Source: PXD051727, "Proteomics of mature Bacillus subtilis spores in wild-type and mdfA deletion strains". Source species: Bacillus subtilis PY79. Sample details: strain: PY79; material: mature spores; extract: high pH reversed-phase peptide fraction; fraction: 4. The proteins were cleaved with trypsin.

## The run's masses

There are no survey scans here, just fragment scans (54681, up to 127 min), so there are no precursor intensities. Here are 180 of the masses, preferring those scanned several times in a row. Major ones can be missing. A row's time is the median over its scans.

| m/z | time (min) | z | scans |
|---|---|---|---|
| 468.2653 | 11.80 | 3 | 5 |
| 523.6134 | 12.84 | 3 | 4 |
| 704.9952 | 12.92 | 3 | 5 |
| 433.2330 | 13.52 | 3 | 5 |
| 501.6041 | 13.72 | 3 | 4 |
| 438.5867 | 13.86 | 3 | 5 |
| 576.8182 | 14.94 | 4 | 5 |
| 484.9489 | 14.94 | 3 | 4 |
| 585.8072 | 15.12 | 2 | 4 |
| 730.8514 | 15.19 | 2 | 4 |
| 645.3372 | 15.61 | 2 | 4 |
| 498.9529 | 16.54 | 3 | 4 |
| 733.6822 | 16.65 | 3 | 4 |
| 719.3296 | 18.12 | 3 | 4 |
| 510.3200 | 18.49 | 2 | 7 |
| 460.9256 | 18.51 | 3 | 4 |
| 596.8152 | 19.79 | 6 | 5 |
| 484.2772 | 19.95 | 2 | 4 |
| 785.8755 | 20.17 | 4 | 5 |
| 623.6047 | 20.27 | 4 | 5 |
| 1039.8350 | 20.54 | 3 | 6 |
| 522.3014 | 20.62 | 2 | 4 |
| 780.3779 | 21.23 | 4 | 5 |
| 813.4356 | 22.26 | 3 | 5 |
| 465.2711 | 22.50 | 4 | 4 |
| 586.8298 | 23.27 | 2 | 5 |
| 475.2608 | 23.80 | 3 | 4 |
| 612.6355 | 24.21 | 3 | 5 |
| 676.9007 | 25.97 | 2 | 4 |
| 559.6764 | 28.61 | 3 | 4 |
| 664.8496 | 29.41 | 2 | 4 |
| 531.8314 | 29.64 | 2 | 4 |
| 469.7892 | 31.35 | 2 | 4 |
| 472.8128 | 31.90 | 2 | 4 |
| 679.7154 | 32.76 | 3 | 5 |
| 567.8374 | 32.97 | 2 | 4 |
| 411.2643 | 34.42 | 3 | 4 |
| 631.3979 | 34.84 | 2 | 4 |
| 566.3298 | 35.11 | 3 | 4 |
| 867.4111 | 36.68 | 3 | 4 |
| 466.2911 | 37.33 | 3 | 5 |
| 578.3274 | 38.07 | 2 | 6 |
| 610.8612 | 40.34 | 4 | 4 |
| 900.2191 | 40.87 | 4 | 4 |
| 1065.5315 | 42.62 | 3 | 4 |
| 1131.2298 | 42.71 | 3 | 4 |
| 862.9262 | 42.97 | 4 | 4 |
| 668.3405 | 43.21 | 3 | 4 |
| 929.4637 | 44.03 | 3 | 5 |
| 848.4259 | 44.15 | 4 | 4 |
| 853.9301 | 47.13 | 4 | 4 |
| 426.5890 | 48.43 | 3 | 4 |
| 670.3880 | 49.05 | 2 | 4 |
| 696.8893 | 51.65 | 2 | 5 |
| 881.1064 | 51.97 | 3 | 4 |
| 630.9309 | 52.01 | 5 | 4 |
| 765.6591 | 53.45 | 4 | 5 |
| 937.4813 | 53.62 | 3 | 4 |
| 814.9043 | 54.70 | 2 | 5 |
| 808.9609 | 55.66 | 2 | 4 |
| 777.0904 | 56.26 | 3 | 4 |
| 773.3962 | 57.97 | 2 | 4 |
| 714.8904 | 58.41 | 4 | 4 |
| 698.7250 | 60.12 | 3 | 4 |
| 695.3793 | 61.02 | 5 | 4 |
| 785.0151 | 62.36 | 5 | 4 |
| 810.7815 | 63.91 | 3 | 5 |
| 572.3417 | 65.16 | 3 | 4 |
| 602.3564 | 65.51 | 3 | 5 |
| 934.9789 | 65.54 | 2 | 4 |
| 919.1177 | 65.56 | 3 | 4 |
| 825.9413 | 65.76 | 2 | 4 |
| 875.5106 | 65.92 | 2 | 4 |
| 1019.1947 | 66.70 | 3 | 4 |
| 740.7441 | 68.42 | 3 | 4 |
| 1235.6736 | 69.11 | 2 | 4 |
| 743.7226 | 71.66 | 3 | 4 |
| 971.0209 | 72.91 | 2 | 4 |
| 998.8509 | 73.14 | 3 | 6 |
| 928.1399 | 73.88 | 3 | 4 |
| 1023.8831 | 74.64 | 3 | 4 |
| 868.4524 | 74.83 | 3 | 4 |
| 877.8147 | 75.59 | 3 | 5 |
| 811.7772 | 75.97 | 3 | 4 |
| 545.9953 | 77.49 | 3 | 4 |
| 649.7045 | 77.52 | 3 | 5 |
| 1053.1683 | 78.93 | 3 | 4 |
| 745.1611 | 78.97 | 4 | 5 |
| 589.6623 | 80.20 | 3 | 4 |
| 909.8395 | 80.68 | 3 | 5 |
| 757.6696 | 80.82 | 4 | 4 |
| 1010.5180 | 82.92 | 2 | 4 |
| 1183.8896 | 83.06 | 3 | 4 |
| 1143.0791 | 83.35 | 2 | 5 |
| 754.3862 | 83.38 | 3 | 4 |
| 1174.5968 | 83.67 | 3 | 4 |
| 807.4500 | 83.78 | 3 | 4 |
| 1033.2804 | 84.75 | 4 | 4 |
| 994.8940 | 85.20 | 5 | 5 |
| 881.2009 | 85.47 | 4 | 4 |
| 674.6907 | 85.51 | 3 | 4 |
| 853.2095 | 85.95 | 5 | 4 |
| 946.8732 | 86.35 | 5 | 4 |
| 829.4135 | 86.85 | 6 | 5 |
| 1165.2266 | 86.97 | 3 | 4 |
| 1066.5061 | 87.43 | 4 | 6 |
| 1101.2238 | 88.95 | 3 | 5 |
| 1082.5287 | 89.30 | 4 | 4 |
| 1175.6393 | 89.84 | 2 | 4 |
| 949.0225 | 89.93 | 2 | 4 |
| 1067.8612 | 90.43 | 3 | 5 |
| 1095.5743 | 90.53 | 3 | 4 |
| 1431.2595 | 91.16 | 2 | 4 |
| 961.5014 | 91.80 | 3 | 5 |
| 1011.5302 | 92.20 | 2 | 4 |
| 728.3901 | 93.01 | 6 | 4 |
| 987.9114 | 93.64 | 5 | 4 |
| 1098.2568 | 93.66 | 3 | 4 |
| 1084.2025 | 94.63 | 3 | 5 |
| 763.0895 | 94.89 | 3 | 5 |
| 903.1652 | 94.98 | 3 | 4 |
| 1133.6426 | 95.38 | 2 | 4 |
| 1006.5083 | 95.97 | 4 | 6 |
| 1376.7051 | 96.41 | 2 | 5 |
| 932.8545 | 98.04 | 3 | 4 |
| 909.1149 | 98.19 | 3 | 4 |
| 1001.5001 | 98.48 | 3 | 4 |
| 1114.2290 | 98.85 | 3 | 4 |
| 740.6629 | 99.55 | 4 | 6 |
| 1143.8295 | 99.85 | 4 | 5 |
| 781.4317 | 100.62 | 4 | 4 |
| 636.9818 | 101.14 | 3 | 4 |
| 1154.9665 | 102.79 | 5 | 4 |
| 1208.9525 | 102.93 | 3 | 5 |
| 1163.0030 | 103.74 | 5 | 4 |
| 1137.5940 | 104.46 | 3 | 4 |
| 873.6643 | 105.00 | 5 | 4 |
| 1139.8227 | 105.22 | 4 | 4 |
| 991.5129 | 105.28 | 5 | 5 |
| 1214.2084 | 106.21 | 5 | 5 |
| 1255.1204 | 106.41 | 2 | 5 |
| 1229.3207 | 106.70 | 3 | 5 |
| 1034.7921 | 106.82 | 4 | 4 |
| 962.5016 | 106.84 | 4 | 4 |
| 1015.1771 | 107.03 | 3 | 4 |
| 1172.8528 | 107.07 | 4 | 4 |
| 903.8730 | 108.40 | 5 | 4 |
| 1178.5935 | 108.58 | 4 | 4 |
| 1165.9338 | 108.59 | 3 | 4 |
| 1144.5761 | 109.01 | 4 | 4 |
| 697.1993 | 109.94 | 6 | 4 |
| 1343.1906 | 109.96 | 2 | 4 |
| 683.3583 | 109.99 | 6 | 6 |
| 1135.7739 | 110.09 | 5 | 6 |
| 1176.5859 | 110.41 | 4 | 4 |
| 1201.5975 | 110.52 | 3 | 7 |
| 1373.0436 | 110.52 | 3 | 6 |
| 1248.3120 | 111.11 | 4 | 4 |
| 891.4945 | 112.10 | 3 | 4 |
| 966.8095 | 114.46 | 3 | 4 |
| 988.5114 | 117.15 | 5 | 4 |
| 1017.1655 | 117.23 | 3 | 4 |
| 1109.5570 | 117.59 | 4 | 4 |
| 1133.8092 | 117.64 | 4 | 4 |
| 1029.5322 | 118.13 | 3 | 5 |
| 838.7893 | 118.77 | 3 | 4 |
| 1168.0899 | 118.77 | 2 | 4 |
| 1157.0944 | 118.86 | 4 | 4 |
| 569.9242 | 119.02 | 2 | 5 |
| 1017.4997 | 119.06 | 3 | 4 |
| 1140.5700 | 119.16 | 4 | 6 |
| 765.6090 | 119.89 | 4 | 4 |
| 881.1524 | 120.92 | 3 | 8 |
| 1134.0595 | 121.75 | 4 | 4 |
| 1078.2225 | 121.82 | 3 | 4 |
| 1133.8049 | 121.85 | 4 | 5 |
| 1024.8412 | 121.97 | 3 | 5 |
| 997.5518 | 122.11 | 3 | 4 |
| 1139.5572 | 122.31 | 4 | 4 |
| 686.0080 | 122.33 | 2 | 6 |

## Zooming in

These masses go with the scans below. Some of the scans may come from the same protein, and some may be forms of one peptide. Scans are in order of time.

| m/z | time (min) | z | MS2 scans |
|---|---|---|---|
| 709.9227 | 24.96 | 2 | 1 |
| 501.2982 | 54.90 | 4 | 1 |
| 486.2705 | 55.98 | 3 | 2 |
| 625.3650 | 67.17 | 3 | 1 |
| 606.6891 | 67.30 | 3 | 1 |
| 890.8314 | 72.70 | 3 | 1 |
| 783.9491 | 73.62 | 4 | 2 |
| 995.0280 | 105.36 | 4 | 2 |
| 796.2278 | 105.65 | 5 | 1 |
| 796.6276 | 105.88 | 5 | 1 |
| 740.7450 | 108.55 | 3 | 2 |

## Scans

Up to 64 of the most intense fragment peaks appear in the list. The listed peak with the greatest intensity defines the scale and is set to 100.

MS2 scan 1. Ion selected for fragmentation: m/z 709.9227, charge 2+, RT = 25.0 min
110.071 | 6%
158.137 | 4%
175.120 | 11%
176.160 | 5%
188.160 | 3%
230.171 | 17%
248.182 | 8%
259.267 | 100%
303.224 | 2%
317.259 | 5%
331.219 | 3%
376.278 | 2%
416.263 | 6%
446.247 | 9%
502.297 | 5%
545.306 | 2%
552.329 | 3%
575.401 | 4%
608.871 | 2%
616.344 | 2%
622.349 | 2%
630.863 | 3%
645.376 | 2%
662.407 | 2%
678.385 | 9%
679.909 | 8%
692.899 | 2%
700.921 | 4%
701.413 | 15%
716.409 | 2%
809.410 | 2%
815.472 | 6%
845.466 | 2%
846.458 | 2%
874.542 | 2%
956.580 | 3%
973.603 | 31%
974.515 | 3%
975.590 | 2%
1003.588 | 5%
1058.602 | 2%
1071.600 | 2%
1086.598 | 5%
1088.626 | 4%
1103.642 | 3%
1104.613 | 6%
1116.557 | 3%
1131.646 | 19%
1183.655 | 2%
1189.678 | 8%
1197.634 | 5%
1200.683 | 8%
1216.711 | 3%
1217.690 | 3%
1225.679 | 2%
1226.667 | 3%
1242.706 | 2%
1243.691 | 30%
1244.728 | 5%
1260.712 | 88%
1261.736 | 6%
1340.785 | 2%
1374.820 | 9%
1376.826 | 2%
Candidate: [TMT6plex]-TDK[TMT6plex]AEQLR
Probability correct: 0.99
Source protein: S-adenosylmethionine synthase (metK, P54419)
Identified fragments: 175.12 y1, 230.17 intact tag, 303.22 a1, 331.22 b1, 416.26 y3, 446.25 b2, 502.30 b5 2+, 545.31 y4, 616.34 y5, 700.92 parent-H2O 2+, 701.41 parent-NH3 2+, 874.54 b4, 956.58 y6-NH3, 973.60 y6, 975.59 a5, 1003.59 b5, 1071.60 y7-NH3, 1088.63 y7, 1131.65 b6, 1244.73 b7

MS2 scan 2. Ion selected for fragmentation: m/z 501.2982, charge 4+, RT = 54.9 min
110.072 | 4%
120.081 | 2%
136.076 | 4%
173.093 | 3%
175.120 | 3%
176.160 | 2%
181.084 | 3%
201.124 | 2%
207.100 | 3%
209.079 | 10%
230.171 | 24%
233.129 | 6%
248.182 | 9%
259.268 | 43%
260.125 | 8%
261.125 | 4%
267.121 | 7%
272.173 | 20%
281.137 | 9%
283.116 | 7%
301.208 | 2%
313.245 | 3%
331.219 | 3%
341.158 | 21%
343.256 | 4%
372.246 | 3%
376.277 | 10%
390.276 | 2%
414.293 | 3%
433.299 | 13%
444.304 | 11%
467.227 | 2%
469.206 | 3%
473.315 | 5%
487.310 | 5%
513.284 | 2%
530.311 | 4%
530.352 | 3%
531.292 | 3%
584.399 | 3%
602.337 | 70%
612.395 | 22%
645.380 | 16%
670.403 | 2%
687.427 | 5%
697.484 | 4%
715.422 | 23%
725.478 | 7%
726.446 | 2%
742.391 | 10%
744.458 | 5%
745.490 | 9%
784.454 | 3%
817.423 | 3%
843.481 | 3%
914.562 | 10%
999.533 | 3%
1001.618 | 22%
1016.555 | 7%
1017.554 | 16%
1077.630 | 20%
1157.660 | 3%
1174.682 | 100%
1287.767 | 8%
Candidate: [TMT6plex]-KEDILPYLRPDGK[TMT6plex]
Probability correct: 0.55
Alternatives: K[TMT6plex]EDILPYLRPDGK[TMT6plex] [0.45]
Source protein: S-adenosylmethionine synthase (metK, P54419)
Identified fragments under the best match: 136.08 immonium Y, 230.17 intact tag, 233.13 internal PY-CO, 261.13 internal PY, 376.28 y1, 433.30 y2, 487.31 b2, 530.31 y3-H2O, 602.34 b3, 645.38 y4, 670.40 b9-H2O 2+, 687.43 a4, 715.42 b4, 742.39 internal PYLRPD, 784.45 y5-NH3, 914.56 y6, 1077.63 y7, 1157.66 y8-NH3, 1174.68 y8, 1287.77 y9

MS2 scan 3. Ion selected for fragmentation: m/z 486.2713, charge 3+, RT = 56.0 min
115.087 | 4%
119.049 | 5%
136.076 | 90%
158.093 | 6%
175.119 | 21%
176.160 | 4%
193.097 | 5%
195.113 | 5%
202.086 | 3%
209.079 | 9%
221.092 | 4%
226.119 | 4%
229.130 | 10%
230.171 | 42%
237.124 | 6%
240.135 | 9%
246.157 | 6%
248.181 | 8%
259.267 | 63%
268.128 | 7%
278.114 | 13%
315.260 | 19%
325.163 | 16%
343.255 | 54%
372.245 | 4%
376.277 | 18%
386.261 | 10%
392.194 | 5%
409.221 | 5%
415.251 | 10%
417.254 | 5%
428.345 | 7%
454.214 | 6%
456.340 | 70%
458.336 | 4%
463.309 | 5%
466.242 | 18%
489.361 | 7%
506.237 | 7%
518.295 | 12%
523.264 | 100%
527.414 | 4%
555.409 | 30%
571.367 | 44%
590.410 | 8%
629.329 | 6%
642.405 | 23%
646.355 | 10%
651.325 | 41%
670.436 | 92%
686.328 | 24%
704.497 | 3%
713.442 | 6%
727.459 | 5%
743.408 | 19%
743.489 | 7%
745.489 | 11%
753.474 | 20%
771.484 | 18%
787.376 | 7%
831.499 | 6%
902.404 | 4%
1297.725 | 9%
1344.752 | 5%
Candidate: [TMT6plex]-IIVDTYGGYAR
Probability correct: 0.99
Source protein: S-adenosylmethionine synthase (metK, P54419)
Identified fragments: 136.08 immonium Y, 158.09 y1-NH3, 175.12 y1, 193.10 internal YG-CO, 221.09 internal YG, 229.13 y2-NH3, 230.17 intact tag, 246.16 y2, 278.11 internal YGG, 315.26 a1, 343.26 b1, 392.19 y3-NH3, 409.22 y3, 428.35 a2, 456.34 b2, 466.24 y4, 506.24 y5-NH3, 523.26 y5, 527.41 a3, 555.41 b3, 670.44 b4, 686.33 y6, 743.49 a5, 753.47 b5-H2O, 771.48 b5, 787.38 y7, 902.40 y8

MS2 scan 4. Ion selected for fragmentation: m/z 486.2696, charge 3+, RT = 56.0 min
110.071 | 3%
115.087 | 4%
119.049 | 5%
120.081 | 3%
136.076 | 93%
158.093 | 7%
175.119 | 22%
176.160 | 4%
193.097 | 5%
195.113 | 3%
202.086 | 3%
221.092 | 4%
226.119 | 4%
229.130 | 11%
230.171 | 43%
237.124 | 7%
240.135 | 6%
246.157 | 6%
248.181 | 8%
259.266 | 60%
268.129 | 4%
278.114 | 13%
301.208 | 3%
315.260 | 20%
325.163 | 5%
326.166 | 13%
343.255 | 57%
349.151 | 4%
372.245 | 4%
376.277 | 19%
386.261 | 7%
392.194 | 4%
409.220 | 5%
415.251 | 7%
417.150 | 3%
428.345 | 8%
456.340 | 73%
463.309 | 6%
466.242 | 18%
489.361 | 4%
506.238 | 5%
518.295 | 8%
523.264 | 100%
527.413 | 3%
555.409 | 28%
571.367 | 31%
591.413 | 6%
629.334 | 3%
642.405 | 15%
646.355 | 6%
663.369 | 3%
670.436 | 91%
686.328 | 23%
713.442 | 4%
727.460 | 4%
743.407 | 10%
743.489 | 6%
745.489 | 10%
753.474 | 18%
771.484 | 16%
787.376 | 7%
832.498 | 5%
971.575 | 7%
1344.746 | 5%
Same precursor as scan 3 and at about the same time. Recurring here: that scan's b5, y1, y2, y3, y4, y5, y6 and y7.
Candidate: [TMT6plex]-IIVDTYGGYAR
Probability correct: 0.99
Source protein: S-adenosylmethionine synthase (metK, P54419)
Identified fragments: 136.08 immonium Y, 158.09 y1-NH3, 175.12 y1, 193.10 internal YG-CO, 221.09 internal YG, 229.13 y2-NH3, 230.17 intact tag, 246.16 y2, 278.11 internal YGG, 315.26 a1, 343.26 b1, 349.15 internal GGYA, 392.19 y3-NH3, 409.22 y3, 428.35 a2, 456.34 b2, 466.24 y4, 506.24 y5-NH3, 523.26 y5, 527.41 a3, 555.41 b3, 670.44 b4, 686.33 y6, 743.49 a5, 753.47 b5-H2O, 771.48 b5, 787.38 y7

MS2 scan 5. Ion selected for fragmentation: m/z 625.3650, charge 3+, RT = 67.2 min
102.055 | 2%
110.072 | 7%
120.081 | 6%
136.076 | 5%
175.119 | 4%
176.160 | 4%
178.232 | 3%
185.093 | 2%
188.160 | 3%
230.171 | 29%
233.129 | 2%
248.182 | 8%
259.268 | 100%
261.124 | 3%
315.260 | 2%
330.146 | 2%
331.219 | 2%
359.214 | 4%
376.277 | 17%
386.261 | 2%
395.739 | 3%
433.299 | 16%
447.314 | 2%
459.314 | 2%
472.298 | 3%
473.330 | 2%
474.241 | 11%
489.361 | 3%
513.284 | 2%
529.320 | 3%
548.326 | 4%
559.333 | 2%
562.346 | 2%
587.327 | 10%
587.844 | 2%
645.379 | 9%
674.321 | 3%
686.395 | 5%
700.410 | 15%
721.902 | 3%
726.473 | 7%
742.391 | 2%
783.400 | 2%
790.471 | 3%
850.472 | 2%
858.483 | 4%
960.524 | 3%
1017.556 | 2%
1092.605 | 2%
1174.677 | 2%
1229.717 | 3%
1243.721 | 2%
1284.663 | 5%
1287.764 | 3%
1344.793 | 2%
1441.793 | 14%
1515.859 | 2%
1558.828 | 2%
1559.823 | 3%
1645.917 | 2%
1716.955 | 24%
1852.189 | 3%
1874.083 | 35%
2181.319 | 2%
Candidate: [TMT6plex]-EDILPYLRPDGK[TMT6plex]
Probability correct: 0.99
Source protein: S-adenosylmethionine synthase (metK, P54419)
Identified fragments: 102.06 immonium E, 136.08 immonium Y, 230.17 intact tag, 331.22 a1, 359.21 b1, 376.28 y1, 433.30 y2, 474.24 b2, 548.33 y3, 559.33 a3, 587.33 b3, 587.84 y8 2+, 645.38 y4, 700.41 b4, 742.39 internal PYLRPD, 960.52 b6, 1174.68 y8, 1229.72 b8, 1287.76 y9, 1441.79 b10, 1874.08 parent

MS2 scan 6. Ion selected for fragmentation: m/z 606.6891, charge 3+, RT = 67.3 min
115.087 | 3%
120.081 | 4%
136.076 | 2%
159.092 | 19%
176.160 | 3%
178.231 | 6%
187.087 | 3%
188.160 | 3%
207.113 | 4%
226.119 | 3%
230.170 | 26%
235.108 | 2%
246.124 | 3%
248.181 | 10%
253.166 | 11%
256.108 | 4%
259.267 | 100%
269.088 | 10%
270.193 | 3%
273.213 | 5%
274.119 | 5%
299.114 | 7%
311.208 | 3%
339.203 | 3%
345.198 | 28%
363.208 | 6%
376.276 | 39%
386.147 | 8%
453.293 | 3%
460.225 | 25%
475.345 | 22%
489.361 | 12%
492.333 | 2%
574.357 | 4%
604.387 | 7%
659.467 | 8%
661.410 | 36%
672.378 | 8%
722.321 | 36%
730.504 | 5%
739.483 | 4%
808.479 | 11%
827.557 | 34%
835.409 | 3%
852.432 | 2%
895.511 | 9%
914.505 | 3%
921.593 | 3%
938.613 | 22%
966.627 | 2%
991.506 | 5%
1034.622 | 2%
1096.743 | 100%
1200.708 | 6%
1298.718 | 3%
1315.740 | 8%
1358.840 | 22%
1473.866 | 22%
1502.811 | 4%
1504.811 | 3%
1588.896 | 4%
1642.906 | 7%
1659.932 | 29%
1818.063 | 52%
Candidate: [TMT6plex]-N[Deamidated]N[Deamidated]FDLRPAGIIK[TMT6plex]
Probability correct: 0.99
Source protein: S-adenosylmethionine synthase (metK, P54419)
Identified fragments: 120.08 immonium F, 226.12 internal PAG, 230.17 intact tag, 270.19 internal LR, 339.20 internal PAGI, 345.20 b1, 376.28 y1, 460.23 b2, 489.36 y2, 492.33 y7 2+, 659.47 y4, 722.32 b4, 730.50 y5, 827.56 y6, 835.41 b5, 966.63 y7-NH3, 991.51 b6, 1096.74 y8, 1358.84 y10, 1473.87 y11, 1818.06 parent

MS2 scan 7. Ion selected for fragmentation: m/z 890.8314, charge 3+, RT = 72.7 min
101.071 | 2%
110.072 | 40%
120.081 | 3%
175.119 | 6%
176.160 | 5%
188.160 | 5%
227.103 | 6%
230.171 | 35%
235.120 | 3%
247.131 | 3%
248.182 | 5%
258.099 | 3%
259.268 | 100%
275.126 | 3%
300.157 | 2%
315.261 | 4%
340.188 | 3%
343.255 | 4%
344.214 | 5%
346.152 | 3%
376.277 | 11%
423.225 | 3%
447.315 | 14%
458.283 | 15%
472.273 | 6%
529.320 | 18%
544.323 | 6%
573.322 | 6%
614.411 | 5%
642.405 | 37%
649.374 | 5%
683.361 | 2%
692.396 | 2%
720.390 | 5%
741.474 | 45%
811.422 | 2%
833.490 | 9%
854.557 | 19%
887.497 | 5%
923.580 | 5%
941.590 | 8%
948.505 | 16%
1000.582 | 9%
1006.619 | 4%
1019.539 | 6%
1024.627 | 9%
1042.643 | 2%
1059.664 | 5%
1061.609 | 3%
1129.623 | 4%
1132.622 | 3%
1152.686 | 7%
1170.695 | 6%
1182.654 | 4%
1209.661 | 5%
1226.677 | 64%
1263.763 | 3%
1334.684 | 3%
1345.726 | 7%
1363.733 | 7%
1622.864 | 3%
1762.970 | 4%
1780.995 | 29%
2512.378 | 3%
Candidate: [TMT6plex]-IDAIVISTQHHPEITLEQIQR
Probability correct: 0.99
Source protein: S-adenosylmethionine synthase (metK, P54419)
Identified fragments: 101.07 immonium Q, 110.07 immonium H, 175.12 y1, 227.10 internal PE, 230.17 intact tag, 235.12 internal HP, 247.13 internal HH-CO, 275.13 internal HH, 300.16 internal DAI, 315.26 a1, 340.19 internal PEI, 343.26 b1, 458.28 b2, 529.32 b3, 544.32 y4, 614.41 a4, 642.41 b4, 683.36 internal PEITLE, 741.47 b5, 854.56 b6, 887.50 y7, 923.58 b7-H2O, 941.59 b7, 1000.58 y8, 1024.63 b8-H2O, 1042.64 b8, 1129.62 y9, 1152.69 b9-H2O, 1170.70 b9, 1209.66 y10-NH3, 1226.68 y10, 1345.73 y11-H2O, 1363.73 y11

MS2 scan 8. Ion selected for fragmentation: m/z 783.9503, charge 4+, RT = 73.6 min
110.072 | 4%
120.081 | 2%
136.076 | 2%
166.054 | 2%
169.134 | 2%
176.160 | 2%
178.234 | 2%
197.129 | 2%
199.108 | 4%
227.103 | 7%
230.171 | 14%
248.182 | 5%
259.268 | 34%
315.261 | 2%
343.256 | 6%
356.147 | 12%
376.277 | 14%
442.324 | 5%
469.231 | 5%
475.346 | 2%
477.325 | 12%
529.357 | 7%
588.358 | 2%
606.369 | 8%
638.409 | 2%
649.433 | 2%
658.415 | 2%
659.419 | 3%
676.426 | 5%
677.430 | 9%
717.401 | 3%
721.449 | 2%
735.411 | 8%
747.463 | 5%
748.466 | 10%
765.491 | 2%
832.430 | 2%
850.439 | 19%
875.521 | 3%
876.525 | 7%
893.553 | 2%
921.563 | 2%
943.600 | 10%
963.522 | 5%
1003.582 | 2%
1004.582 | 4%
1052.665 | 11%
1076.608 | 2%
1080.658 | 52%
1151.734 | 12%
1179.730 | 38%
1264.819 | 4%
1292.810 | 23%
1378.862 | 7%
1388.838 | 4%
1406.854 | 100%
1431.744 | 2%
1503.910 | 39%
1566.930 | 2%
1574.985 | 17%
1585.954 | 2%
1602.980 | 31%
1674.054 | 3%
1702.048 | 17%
Candidate: [TMT6plex]-NIK[TMT6plex]EHVINPVVPEELIDEETK[TMT6plex]
Probability correct: 0.98
Source protein: S-adenosylmethionine synthase (metK, P54419)
Identified fragments: 110.07 immonium H, 169.13 internal PV-CO, 197.13 internal PV, 199.11 internal PE-CO, 227.10 internal PE, 230.17 intact tag, 356.15 internal PEE, 376.28 y1, 469.23 internal PEEL, 477.33 y2, 588.36 y3-H2O, 606.37 y3, 717.40 y4-H2O, 735.41 y4, 832.43 y5-H2O, 850.44 y5, 943.60 b4, 963.52 y6, 1052.67 a5, 1076.61 y7, 1080.66 b5, 1151.73 a6, 1179.73 b6, 1264.82 a7, 1292.81 b7, 1378.86 a8, 1388.84 b8-H2O, 1406.85 b8, 1431.74 y10, 1503.91 b9, 1574.99 a10, 1585.95 b10-NH3, 1602.98 b10, 1674.05 a11, 1702.05 b11

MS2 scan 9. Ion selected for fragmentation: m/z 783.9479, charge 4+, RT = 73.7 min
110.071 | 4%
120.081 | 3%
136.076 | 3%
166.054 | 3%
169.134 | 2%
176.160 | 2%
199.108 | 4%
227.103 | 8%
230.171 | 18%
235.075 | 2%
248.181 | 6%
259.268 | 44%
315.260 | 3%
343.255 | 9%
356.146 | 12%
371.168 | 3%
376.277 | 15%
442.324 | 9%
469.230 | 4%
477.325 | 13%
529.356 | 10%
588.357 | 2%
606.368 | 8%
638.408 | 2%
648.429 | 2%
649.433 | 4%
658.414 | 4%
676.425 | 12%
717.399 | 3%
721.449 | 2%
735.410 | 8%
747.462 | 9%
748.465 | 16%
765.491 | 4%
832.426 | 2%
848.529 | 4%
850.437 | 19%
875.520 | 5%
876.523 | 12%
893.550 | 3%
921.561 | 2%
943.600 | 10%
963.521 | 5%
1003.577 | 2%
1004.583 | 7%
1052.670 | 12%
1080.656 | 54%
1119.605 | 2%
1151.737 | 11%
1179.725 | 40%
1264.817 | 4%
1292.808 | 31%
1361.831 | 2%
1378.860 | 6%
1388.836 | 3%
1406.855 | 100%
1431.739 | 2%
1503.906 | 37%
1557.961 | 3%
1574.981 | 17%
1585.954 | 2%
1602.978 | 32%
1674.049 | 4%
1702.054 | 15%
Same precursor as scan 8 and at about the same time. Shared peaks include scan 8's b11, y1, y2, y3, y4, y5, y6 and y10.
Candidate: [TMT6plex]-NIK[TMT6plex]EHVINPVVPEELIDEETK[TMT6plex]
Probability correct: 0.98
Source protein: S-adenosylmethionine synthase (metK, P54419)
Identified fragments: 110.07 immonium H, 199.11 internal PE-CO, 227.10 internal PE, 230.17 intact tag, 356.15 internal PEE, 376.28 y1, 469.23 internal PEEL, 477.33 y2, 588.36 y3-H2O, 606.37 y3, 717.40 y4-H2O, 735.41 y4, 832.43 y5-H2O, 850.44 y5, 943.60 b4, 963.52 y6, 1052.67 a5, 1080.66 b5, 1151.74 a6, 1179.73 b6, 1264.82 a7, 1292.81 b7, 1378.86 a8, 1388.84 b8-H2O, 1406.86 b8, 1431.74 y10, 1503.91 b9, 1574.98 a10, 1585.95 b10-NH3, 1602.98 b10, 1674.05 a11, 1702.05 b11

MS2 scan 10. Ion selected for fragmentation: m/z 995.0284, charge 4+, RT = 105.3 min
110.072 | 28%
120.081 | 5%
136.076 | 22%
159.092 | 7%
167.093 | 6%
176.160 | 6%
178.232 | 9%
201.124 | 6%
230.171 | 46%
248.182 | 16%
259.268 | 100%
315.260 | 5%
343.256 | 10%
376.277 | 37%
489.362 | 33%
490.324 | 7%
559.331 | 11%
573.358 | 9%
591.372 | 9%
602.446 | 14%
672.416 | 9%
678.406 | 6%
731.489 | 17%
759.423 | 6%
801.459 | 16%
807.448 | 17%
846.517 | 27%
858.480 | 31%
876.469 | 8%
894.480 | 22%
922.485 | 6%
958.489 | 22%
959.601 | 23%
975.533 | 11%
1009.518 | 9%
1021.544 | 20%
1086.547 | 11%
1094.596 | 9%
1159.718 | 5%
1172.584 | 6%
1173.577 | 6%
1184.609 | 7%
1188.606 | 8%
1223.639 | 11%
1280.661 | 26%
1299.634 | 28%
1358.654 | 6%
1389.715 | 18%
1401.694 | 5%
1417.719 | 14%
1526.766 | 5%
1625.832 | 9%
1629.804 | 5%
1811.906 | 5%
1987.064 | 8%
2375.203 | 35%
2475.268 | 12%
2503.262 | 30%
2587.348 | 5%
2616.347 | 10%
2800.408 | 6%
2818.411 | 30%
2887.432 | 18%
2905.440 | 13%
Candidate: [TMT6plex]-LFTSESVTEGHPDK[TMT6plex]IC[Carbamidomethyl]DQISDSILDEILK[TMT6plex]
Probability correct: 0.99
Source protein: S-adenosylmethionine synthase (metK, P54419)
Identified fragments: 110.07 immonium H, 120.08 immonium F, 201.12 internal VT, 230.17 intact tag, 315.26 a1, 343.26 b1, 376.28 y1, 489.36 y2, 490.32 b2, 573.36 b3-H2O, 591.37 b3, 602.45 y3, 678.41 b4, 731.49 y4, 807.45 b5, 846.52 y5, 876.47 b6-H2O, 894.48 b6, 958.49 internal PDK[TMT6plex]IC[Carbamidomethyl]D, 959.60 y6, 975.53 b7-H2O, 1094.60 b8, 1159.72 y8, 1223.64 b9, 1280.66 b10, 1417.72 b11, 1629.80 b13, 1987.06 b14, 2375.20 b17, 2475.27 a18, 2503.26 b18, 2616.35 b19, 2800.41 b21-H2O, 2818.41 b21, 2887.43 b22-H2O, 2905.44 b22

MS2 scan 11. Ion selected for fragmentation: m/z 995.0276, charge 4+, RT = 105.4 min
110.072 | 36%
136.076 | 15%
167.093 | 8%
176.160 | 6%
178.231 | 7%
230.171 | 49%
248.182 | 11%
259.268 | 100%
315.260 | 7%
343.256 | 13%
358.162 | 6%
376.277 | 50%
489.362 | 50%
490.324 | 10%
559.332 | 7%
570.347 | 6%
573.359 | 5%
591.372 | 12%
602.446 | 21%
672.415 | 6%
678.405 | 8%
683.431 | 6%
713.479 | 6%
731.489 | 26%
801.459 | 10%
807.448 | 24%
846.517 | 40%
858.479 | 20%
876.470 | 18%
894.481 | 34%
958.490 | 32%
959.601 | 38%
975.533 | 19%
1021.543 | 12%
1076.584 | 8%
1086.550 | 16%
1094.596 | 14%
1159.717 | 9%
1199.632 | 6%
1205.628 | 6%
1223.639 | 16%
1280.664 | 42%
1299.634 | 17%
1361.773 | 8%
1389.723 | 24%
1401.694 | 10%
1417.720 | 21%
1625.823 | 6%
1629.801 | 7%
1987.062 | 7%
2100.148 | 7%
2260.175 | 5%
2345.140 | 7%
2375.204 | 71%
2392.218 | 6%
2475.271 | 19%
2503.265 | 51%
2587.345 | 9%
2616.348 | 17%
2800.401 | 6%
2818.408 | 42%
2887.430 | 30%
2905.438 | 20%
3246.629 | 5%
Same precursor as scan 10 and at about the same time. Shared peaks include that scan's b22, y1, y2, y3, y4, y5, y6 and y8.
Candidate: [TMT6plex]-LFTSESVTEGHPDK[TMT6plex]IC[Carbamidomethyl]DQISDSILDEILK[TMT6plex]
Probability correct: 0.99
Source protein: S-adenosylmethionine synthase (metK, P54419)
Identified fragments: 110.07 immonium H, 230.17 intact tag, 315.26 a1, 343.26 b1, 358.16 internal LDE, 376.28 y1, 489.36 y2, 490.32 b2, 570.35 internal PDK[TMT6plex], 573.36 b3-H2O, 591.37 b3, 602.45 y3, 678.41 b4, 683.43 internal PDK[TMT6plex]I, 713.48 y4-H2O, 731.49 y4, 807.45 b5, 846.52 y5, 876.47 b6-H2O, 894.48 b6, 958.49 internal PDK[TMT6plex]IC[Carbamidomethyl]D, 959.60 y6, 975.53 b7-H2O, 1076.58 b8-H2O, 1094.60 b8, 1159.72 y8, 1205.63 b9-H2O, 1223.64 b9, 1280.66 b10, 1361.77 y10, 1389.72 a11, 1417.72 b11, 1629.80 b13, 1987.06 b14, 2100.15 b15, 2260.18 b16, 2375.20 b17, 2475.27 a18, 2503.27 b18, 2616.35 b19, 2800.40 b21-H2O, 2818.41 b21, 2887.43 b22-H2O, 2905.44 b22, 3246.63 b25

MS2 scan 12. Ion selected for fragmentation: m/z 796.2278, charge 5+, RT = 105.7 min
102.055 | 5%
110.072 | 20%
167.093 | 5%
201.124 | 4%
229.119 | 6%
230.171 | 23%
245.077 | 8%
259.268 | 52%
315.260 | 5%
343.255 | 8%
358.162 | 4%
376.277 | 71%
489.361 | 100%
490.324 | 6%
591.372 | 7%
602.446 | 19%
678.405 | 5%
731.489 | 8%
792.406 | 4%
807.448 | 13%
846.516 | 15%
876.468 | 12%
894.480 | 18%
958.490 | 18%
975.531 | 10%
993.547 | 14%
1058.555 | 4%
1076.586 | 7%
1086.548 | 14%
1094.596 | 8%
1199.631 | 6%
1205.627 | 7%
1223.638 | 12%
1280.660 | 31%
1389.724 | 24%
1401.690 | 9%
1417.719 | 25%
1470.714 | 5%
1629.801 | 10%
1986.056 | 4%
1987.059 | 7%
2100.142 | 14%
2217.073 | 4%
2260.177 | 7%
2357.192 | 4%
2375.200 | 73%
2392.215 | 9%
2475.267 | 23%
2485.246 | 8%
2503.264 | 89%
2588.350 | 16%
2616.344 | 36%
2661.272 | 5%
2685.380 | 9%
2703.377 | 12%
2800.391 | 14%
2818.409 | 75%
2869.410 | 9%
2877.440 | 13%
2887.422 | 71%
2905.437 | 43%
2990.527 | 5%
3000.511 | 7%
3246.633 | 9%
Same neutral mass as scan 10, in a different charge state and at about the same time. The peaks in common include that scan's b19, b21, b22, y1, y2, y3, y4 and y5.
Candidate: [TMT6plex]-LFTSESVTEGHPDK[TMT6plex]IC[Carbamidomethyl]DQISDSILDEILK[TMT6plex]
Probability correct: 0.99
Source protein: S-adenosylmethionine synthase (metK, P54419)
Identified fragments: 102.06 immonium E, 110.07 immonium H, 201.12 internal VT, 229.12 internal LD, 230.17 intact tag, 245.08 internal DE, 315.26 a1, 343.26 b1, 358.16 internal LDE, 376.28 y1, 489.36 y2, 490.32 b2, 591.37 b3, 602.45 y3, 678.41 b4, 731.49 y4, 792.41 b17 3+, 807.45 b5, 846.52 y5, 876.47 b6-H2O, 894.48 b6, 958.49 internal PDK[TMT6plex]IC[Carbamidomethyl]D, 975.53 b7-H2O, 993.55 b7, 1076.59 b8-H2O, 1094.60 b8, 1205.63 b9-H2O, 1223.64 b9, 1280.66 b10, 1389.72 a11, 1417.72 b11, 1629.80 b13, 1987.06 b14, 2100.14 b15, 2260.18 b16, 2357.19 b17-H2O, 2375.20 b17, 2475.27 a18, 2485.25 b18-H2O, 2503.26 b18, 2588.35 a19, 2616.34 b19, 2685.38 b20-H2O, 2703.38 b20, 2800.39 b21-H2O, 2818.41 b21, 2877.44 a22, 2887.42 b22-H2O, 2905.44 b22, 3000.51 b23-H2O, 3246.63 b25

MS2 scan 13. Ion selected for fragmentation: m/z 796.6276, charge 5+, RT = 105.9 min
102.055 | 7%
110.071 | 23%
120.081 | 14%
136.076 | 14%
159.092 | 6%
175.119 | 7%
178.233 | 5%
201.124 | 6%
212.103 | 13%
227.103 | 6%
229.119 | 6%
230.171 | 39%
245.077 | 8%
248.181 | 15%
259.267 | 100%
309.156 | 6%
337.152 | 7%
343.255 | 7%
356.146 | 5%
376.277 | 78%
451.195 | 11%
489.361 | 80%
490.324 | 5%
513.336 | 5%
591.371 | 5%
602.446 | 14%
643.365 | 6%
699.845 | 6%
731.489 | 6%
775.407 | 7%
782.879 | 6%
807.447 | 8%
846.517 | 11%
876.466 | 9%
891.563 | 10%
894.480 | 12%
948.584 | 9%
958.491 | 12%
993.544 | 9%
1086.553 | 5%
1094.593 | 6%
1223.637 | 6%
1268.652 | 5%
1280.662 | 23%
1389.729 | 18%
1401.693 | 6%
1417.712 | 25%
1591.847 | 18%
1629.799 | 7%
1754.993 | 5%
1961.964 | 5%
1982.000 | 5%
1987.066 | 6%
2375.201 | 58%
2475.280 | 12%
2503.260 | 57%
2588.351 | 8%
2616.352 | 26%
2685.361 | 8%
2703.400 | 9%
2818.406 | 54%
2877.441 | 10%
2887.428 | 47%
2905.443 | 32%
Candidate: [TMT6plex]-LFTSESVTEGHPDK[TMT6plex]IC[Carbamidomethyl]DQISDSILDEILK[TMT6plex] via the M+2 peak
Probability correct: 0.98
Source protein: S-adenosylmethionine synthase (metK, P54419)
Identified fragments: 102.06 immonium E, 110.07 immonium H, 120.08 immonium F, 201.12 internal VT, 229.12 internal LD, 230.17 intact tag, 245.08 internal DE, 343.26 b1, 376.28 y1, 489.36 y2, 490.32 b2, 591.37 b3, 602.45 y3, 731.49 y4, 807.45 b5, 846.52 y5, 876.47 b6-H2O, 894.48 b6, 958.49 internal PDK[TMT6plex]IC[Carbamidomethyl]D, 993.54 b7, 1094.59 b8, 1223.64 b9, 1280.66 b10, 1389.73 a11, 1417.71 b11, 1629.80 b13, 1987.07 b14, 2375.20 b17, 2475.28 a18, 2503.26 b18, 2588.35 a19, 2616.35 b19, 2685.36 b20-H2O, 2703.40 b20, 2818.41 b21, 2877.44 a22, 2887.43 b22-H2O, 2905.44 b22

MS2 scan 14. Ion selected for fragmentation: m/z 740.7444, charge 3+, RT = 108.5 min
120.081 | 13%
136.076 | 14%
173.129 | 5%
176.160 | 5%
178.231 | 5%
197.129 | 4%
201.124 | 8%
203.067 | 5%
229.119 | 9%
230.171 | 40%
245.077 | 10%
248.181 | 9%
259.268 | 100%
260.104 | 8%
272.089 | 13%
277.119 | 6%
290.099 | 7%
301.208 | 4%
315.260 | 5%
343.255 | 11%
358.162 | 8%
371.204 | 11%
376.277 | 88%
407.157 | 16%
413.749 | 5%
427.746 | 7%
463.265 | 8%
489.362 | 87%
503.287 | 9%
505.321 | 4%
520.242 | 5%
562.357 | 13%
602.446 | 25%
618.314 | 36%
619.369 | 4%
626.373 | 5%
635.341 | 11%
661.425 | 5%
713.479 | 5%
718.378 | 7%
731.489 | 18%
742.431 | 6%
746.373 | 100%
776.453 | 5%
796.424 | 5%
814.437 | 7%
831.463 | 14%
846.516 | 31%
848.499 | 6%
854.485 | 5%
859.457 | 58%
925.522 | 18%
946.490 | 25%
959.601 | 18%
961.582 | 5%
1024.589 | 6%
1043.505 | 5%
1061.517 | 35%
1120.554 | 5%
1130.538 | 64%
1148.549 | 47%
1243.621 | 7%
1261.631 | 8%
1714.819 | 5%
Compared with scan 11, this peptide measures about 1756.87 Da lighter. Recurring here: that scan's b1, y1, y2, y3, y4, y5 and y6. Shifted by that mass: scan 11's b21 to 1061.52 (b7 here), b22 to 1148.55 (b8 here).
Candidate: [TMT6plex]-IC[Carbamidomethyl]DQISDSILDEILK[TMT6plex]
Probability correct: 0.99
Source protein: S-adenosylmethionine synthase (metK, P54419)
Identified fragments: 173.13 internal IS-CO, 201.12 internal IS, 203.07 internal SD, 229.12 internal LD, 230.17 intact tag, 245.08 internal DE, 272.09 internal SDS-H2O, 290.10 internal SDS, 315.26 a1, 343.26 b1, 358.16 internal LDE, 376.28 y1, 489.36 y2, 503.29 b2, 602.45 y3, 618.31 b3, 713.48 y4-H2O, 718.38 a4, 731.49 y4, 746.37 b4, 831.46 a5, 846.52 y5, 859.46 b5, 946.49 b6, 959.60 y6, 1043.51 b7-H2O, 1061.52 b7, 1120.55 a8, 1130.54 b8-H2O, 1148.55 b8, 1243.62 b9-H2O, 1261.63 b9

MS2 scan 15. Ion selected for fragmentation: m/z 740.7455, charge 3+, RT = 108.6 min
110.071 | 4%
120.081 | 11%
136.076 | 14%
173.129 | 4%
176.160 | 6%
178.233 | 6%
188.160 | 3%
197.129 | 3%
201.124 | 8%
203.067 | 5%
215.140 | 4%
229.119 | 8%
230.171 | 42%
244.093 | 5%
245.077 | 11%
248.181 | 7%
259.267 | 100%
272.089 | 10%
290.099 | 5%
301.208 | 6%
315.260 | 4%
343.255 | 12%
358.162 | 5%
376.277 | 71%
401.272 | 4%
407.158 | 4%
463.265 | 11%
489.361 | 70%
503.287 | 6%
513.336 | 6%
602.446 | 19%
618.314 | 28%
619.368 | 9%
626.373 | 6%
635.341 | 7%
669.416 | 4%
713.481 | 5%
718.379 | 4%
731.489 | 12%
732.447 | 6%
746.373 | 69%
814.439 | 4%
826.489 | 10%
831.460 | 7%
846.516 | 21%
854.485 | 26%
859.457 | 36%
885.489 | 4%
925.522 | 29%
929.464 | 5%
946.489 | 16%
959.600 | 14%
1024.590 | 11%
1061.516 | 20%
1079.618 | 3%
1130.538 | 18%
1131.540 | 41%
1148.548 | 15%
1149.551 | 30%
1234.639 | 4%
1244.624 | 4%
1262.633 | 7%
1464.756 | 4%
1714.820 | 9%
The same precursor as scan 14 and at about the same time. The peaks in common include scan 14's b7, b8, y1, y2, y3, y4, y5 and y6.
Candidate: [TMT6plex]-IC[Carbamidomethyl]DQISDSILDEILK[TMT6plex]
Probability correct: 0.99
Source protein: S-adenosylmethionine synthase (metK, P54419)
Identified fragments: 173.13 internal IS-CO, 201.12 internal IS, 203.07 internal SD, 229.12 internal LD, 230.17 intact tag, 244.09 internal DQ, 245.08 internal DE, 272.09 internal SDS-H2O, 290.10 internal SDS, 315.26 a1, 343.26 b1, 358.16 internal LDE, 376.28 y1, 489.36 y2, 503.29 b2, 602.45 y3, 618.31 b3, 713.48 y4-H2O, 718.38 a4, 731.49 y4, 746.37 b4, 831.46 a5, 846.52 y5, 859.46 b5, 929.46 b6-NH3, 946.49 b6, 959.60 y6, 1061.52 b7, 1130.54 b8-H2O, 1148.55 b8

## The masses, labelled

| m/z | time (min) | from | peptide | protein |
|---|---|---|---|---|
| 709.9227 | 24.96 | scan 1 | [TMT6plex]-TDK[TMT6plex]AEQLR | metK |
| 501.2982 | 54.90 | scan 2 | [TMT6plex]-KEDILPYLRPDGK[TMT6plex] (site uncertain) | metK |
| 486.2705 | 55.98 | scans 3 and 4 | [TMT6plex]-IIVDTYGGYAR | metK |
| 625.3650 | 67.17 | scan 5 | [TMT6plex]-EDILPYLRPDGK[TMT6plex] | metK |
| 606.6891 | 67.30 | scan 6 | [TMT6plex]-N[Deamidated]N[Deamidated]FDLRPAGIIK[TMT6plex] | metK |
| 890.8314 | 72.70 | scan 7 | [TMT6plex]-IDAIVISTQHHPEITLEQIQR | metK |
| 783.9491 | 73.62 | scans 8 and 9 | [TMT6plex]-NIK[TMT6plex]EHVINPVVPEELIDEETK[TMT6plex] | metK |
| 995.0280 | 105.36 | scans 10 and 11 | [TMT6plex]-LFTSESVTEGHPDK[TMT6plex]IC[Carbamidomethyl]DQISDSILDEILK[TMT6plex] | metK |
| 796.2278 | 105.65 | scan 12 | [TMT6plex]-LFTSESVTEGHPDK[TMT6plex]IC[Carbamidomethyl]DQISDSILDEILK[TMT6plex] | metK |
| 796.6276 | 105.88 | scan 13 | [TMT6plex]-LFTSESVTEGHPDK[TMT6plex]IC[Carbamidomethyl]DQISDSILDEILK[TMT6plex] via the M+2 peak | metK |
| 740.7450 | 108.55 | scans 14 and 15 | [TMT6plex]-IC[Carbamidomethyl]DQISDSILDEILK[TMT6plex] | metK |

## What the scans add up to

- Scans 1, 2, 3, 4, 5, 6, 7, 8, 9, 10, 11, 12, 13, 14 and 15: 9 peptides of S-adenosylmethionine synthase (metK, P54419). These scans cover residues 7-35, 167-179, 195-236, 261-271, 346-357 and 387-394 of its 400 residues.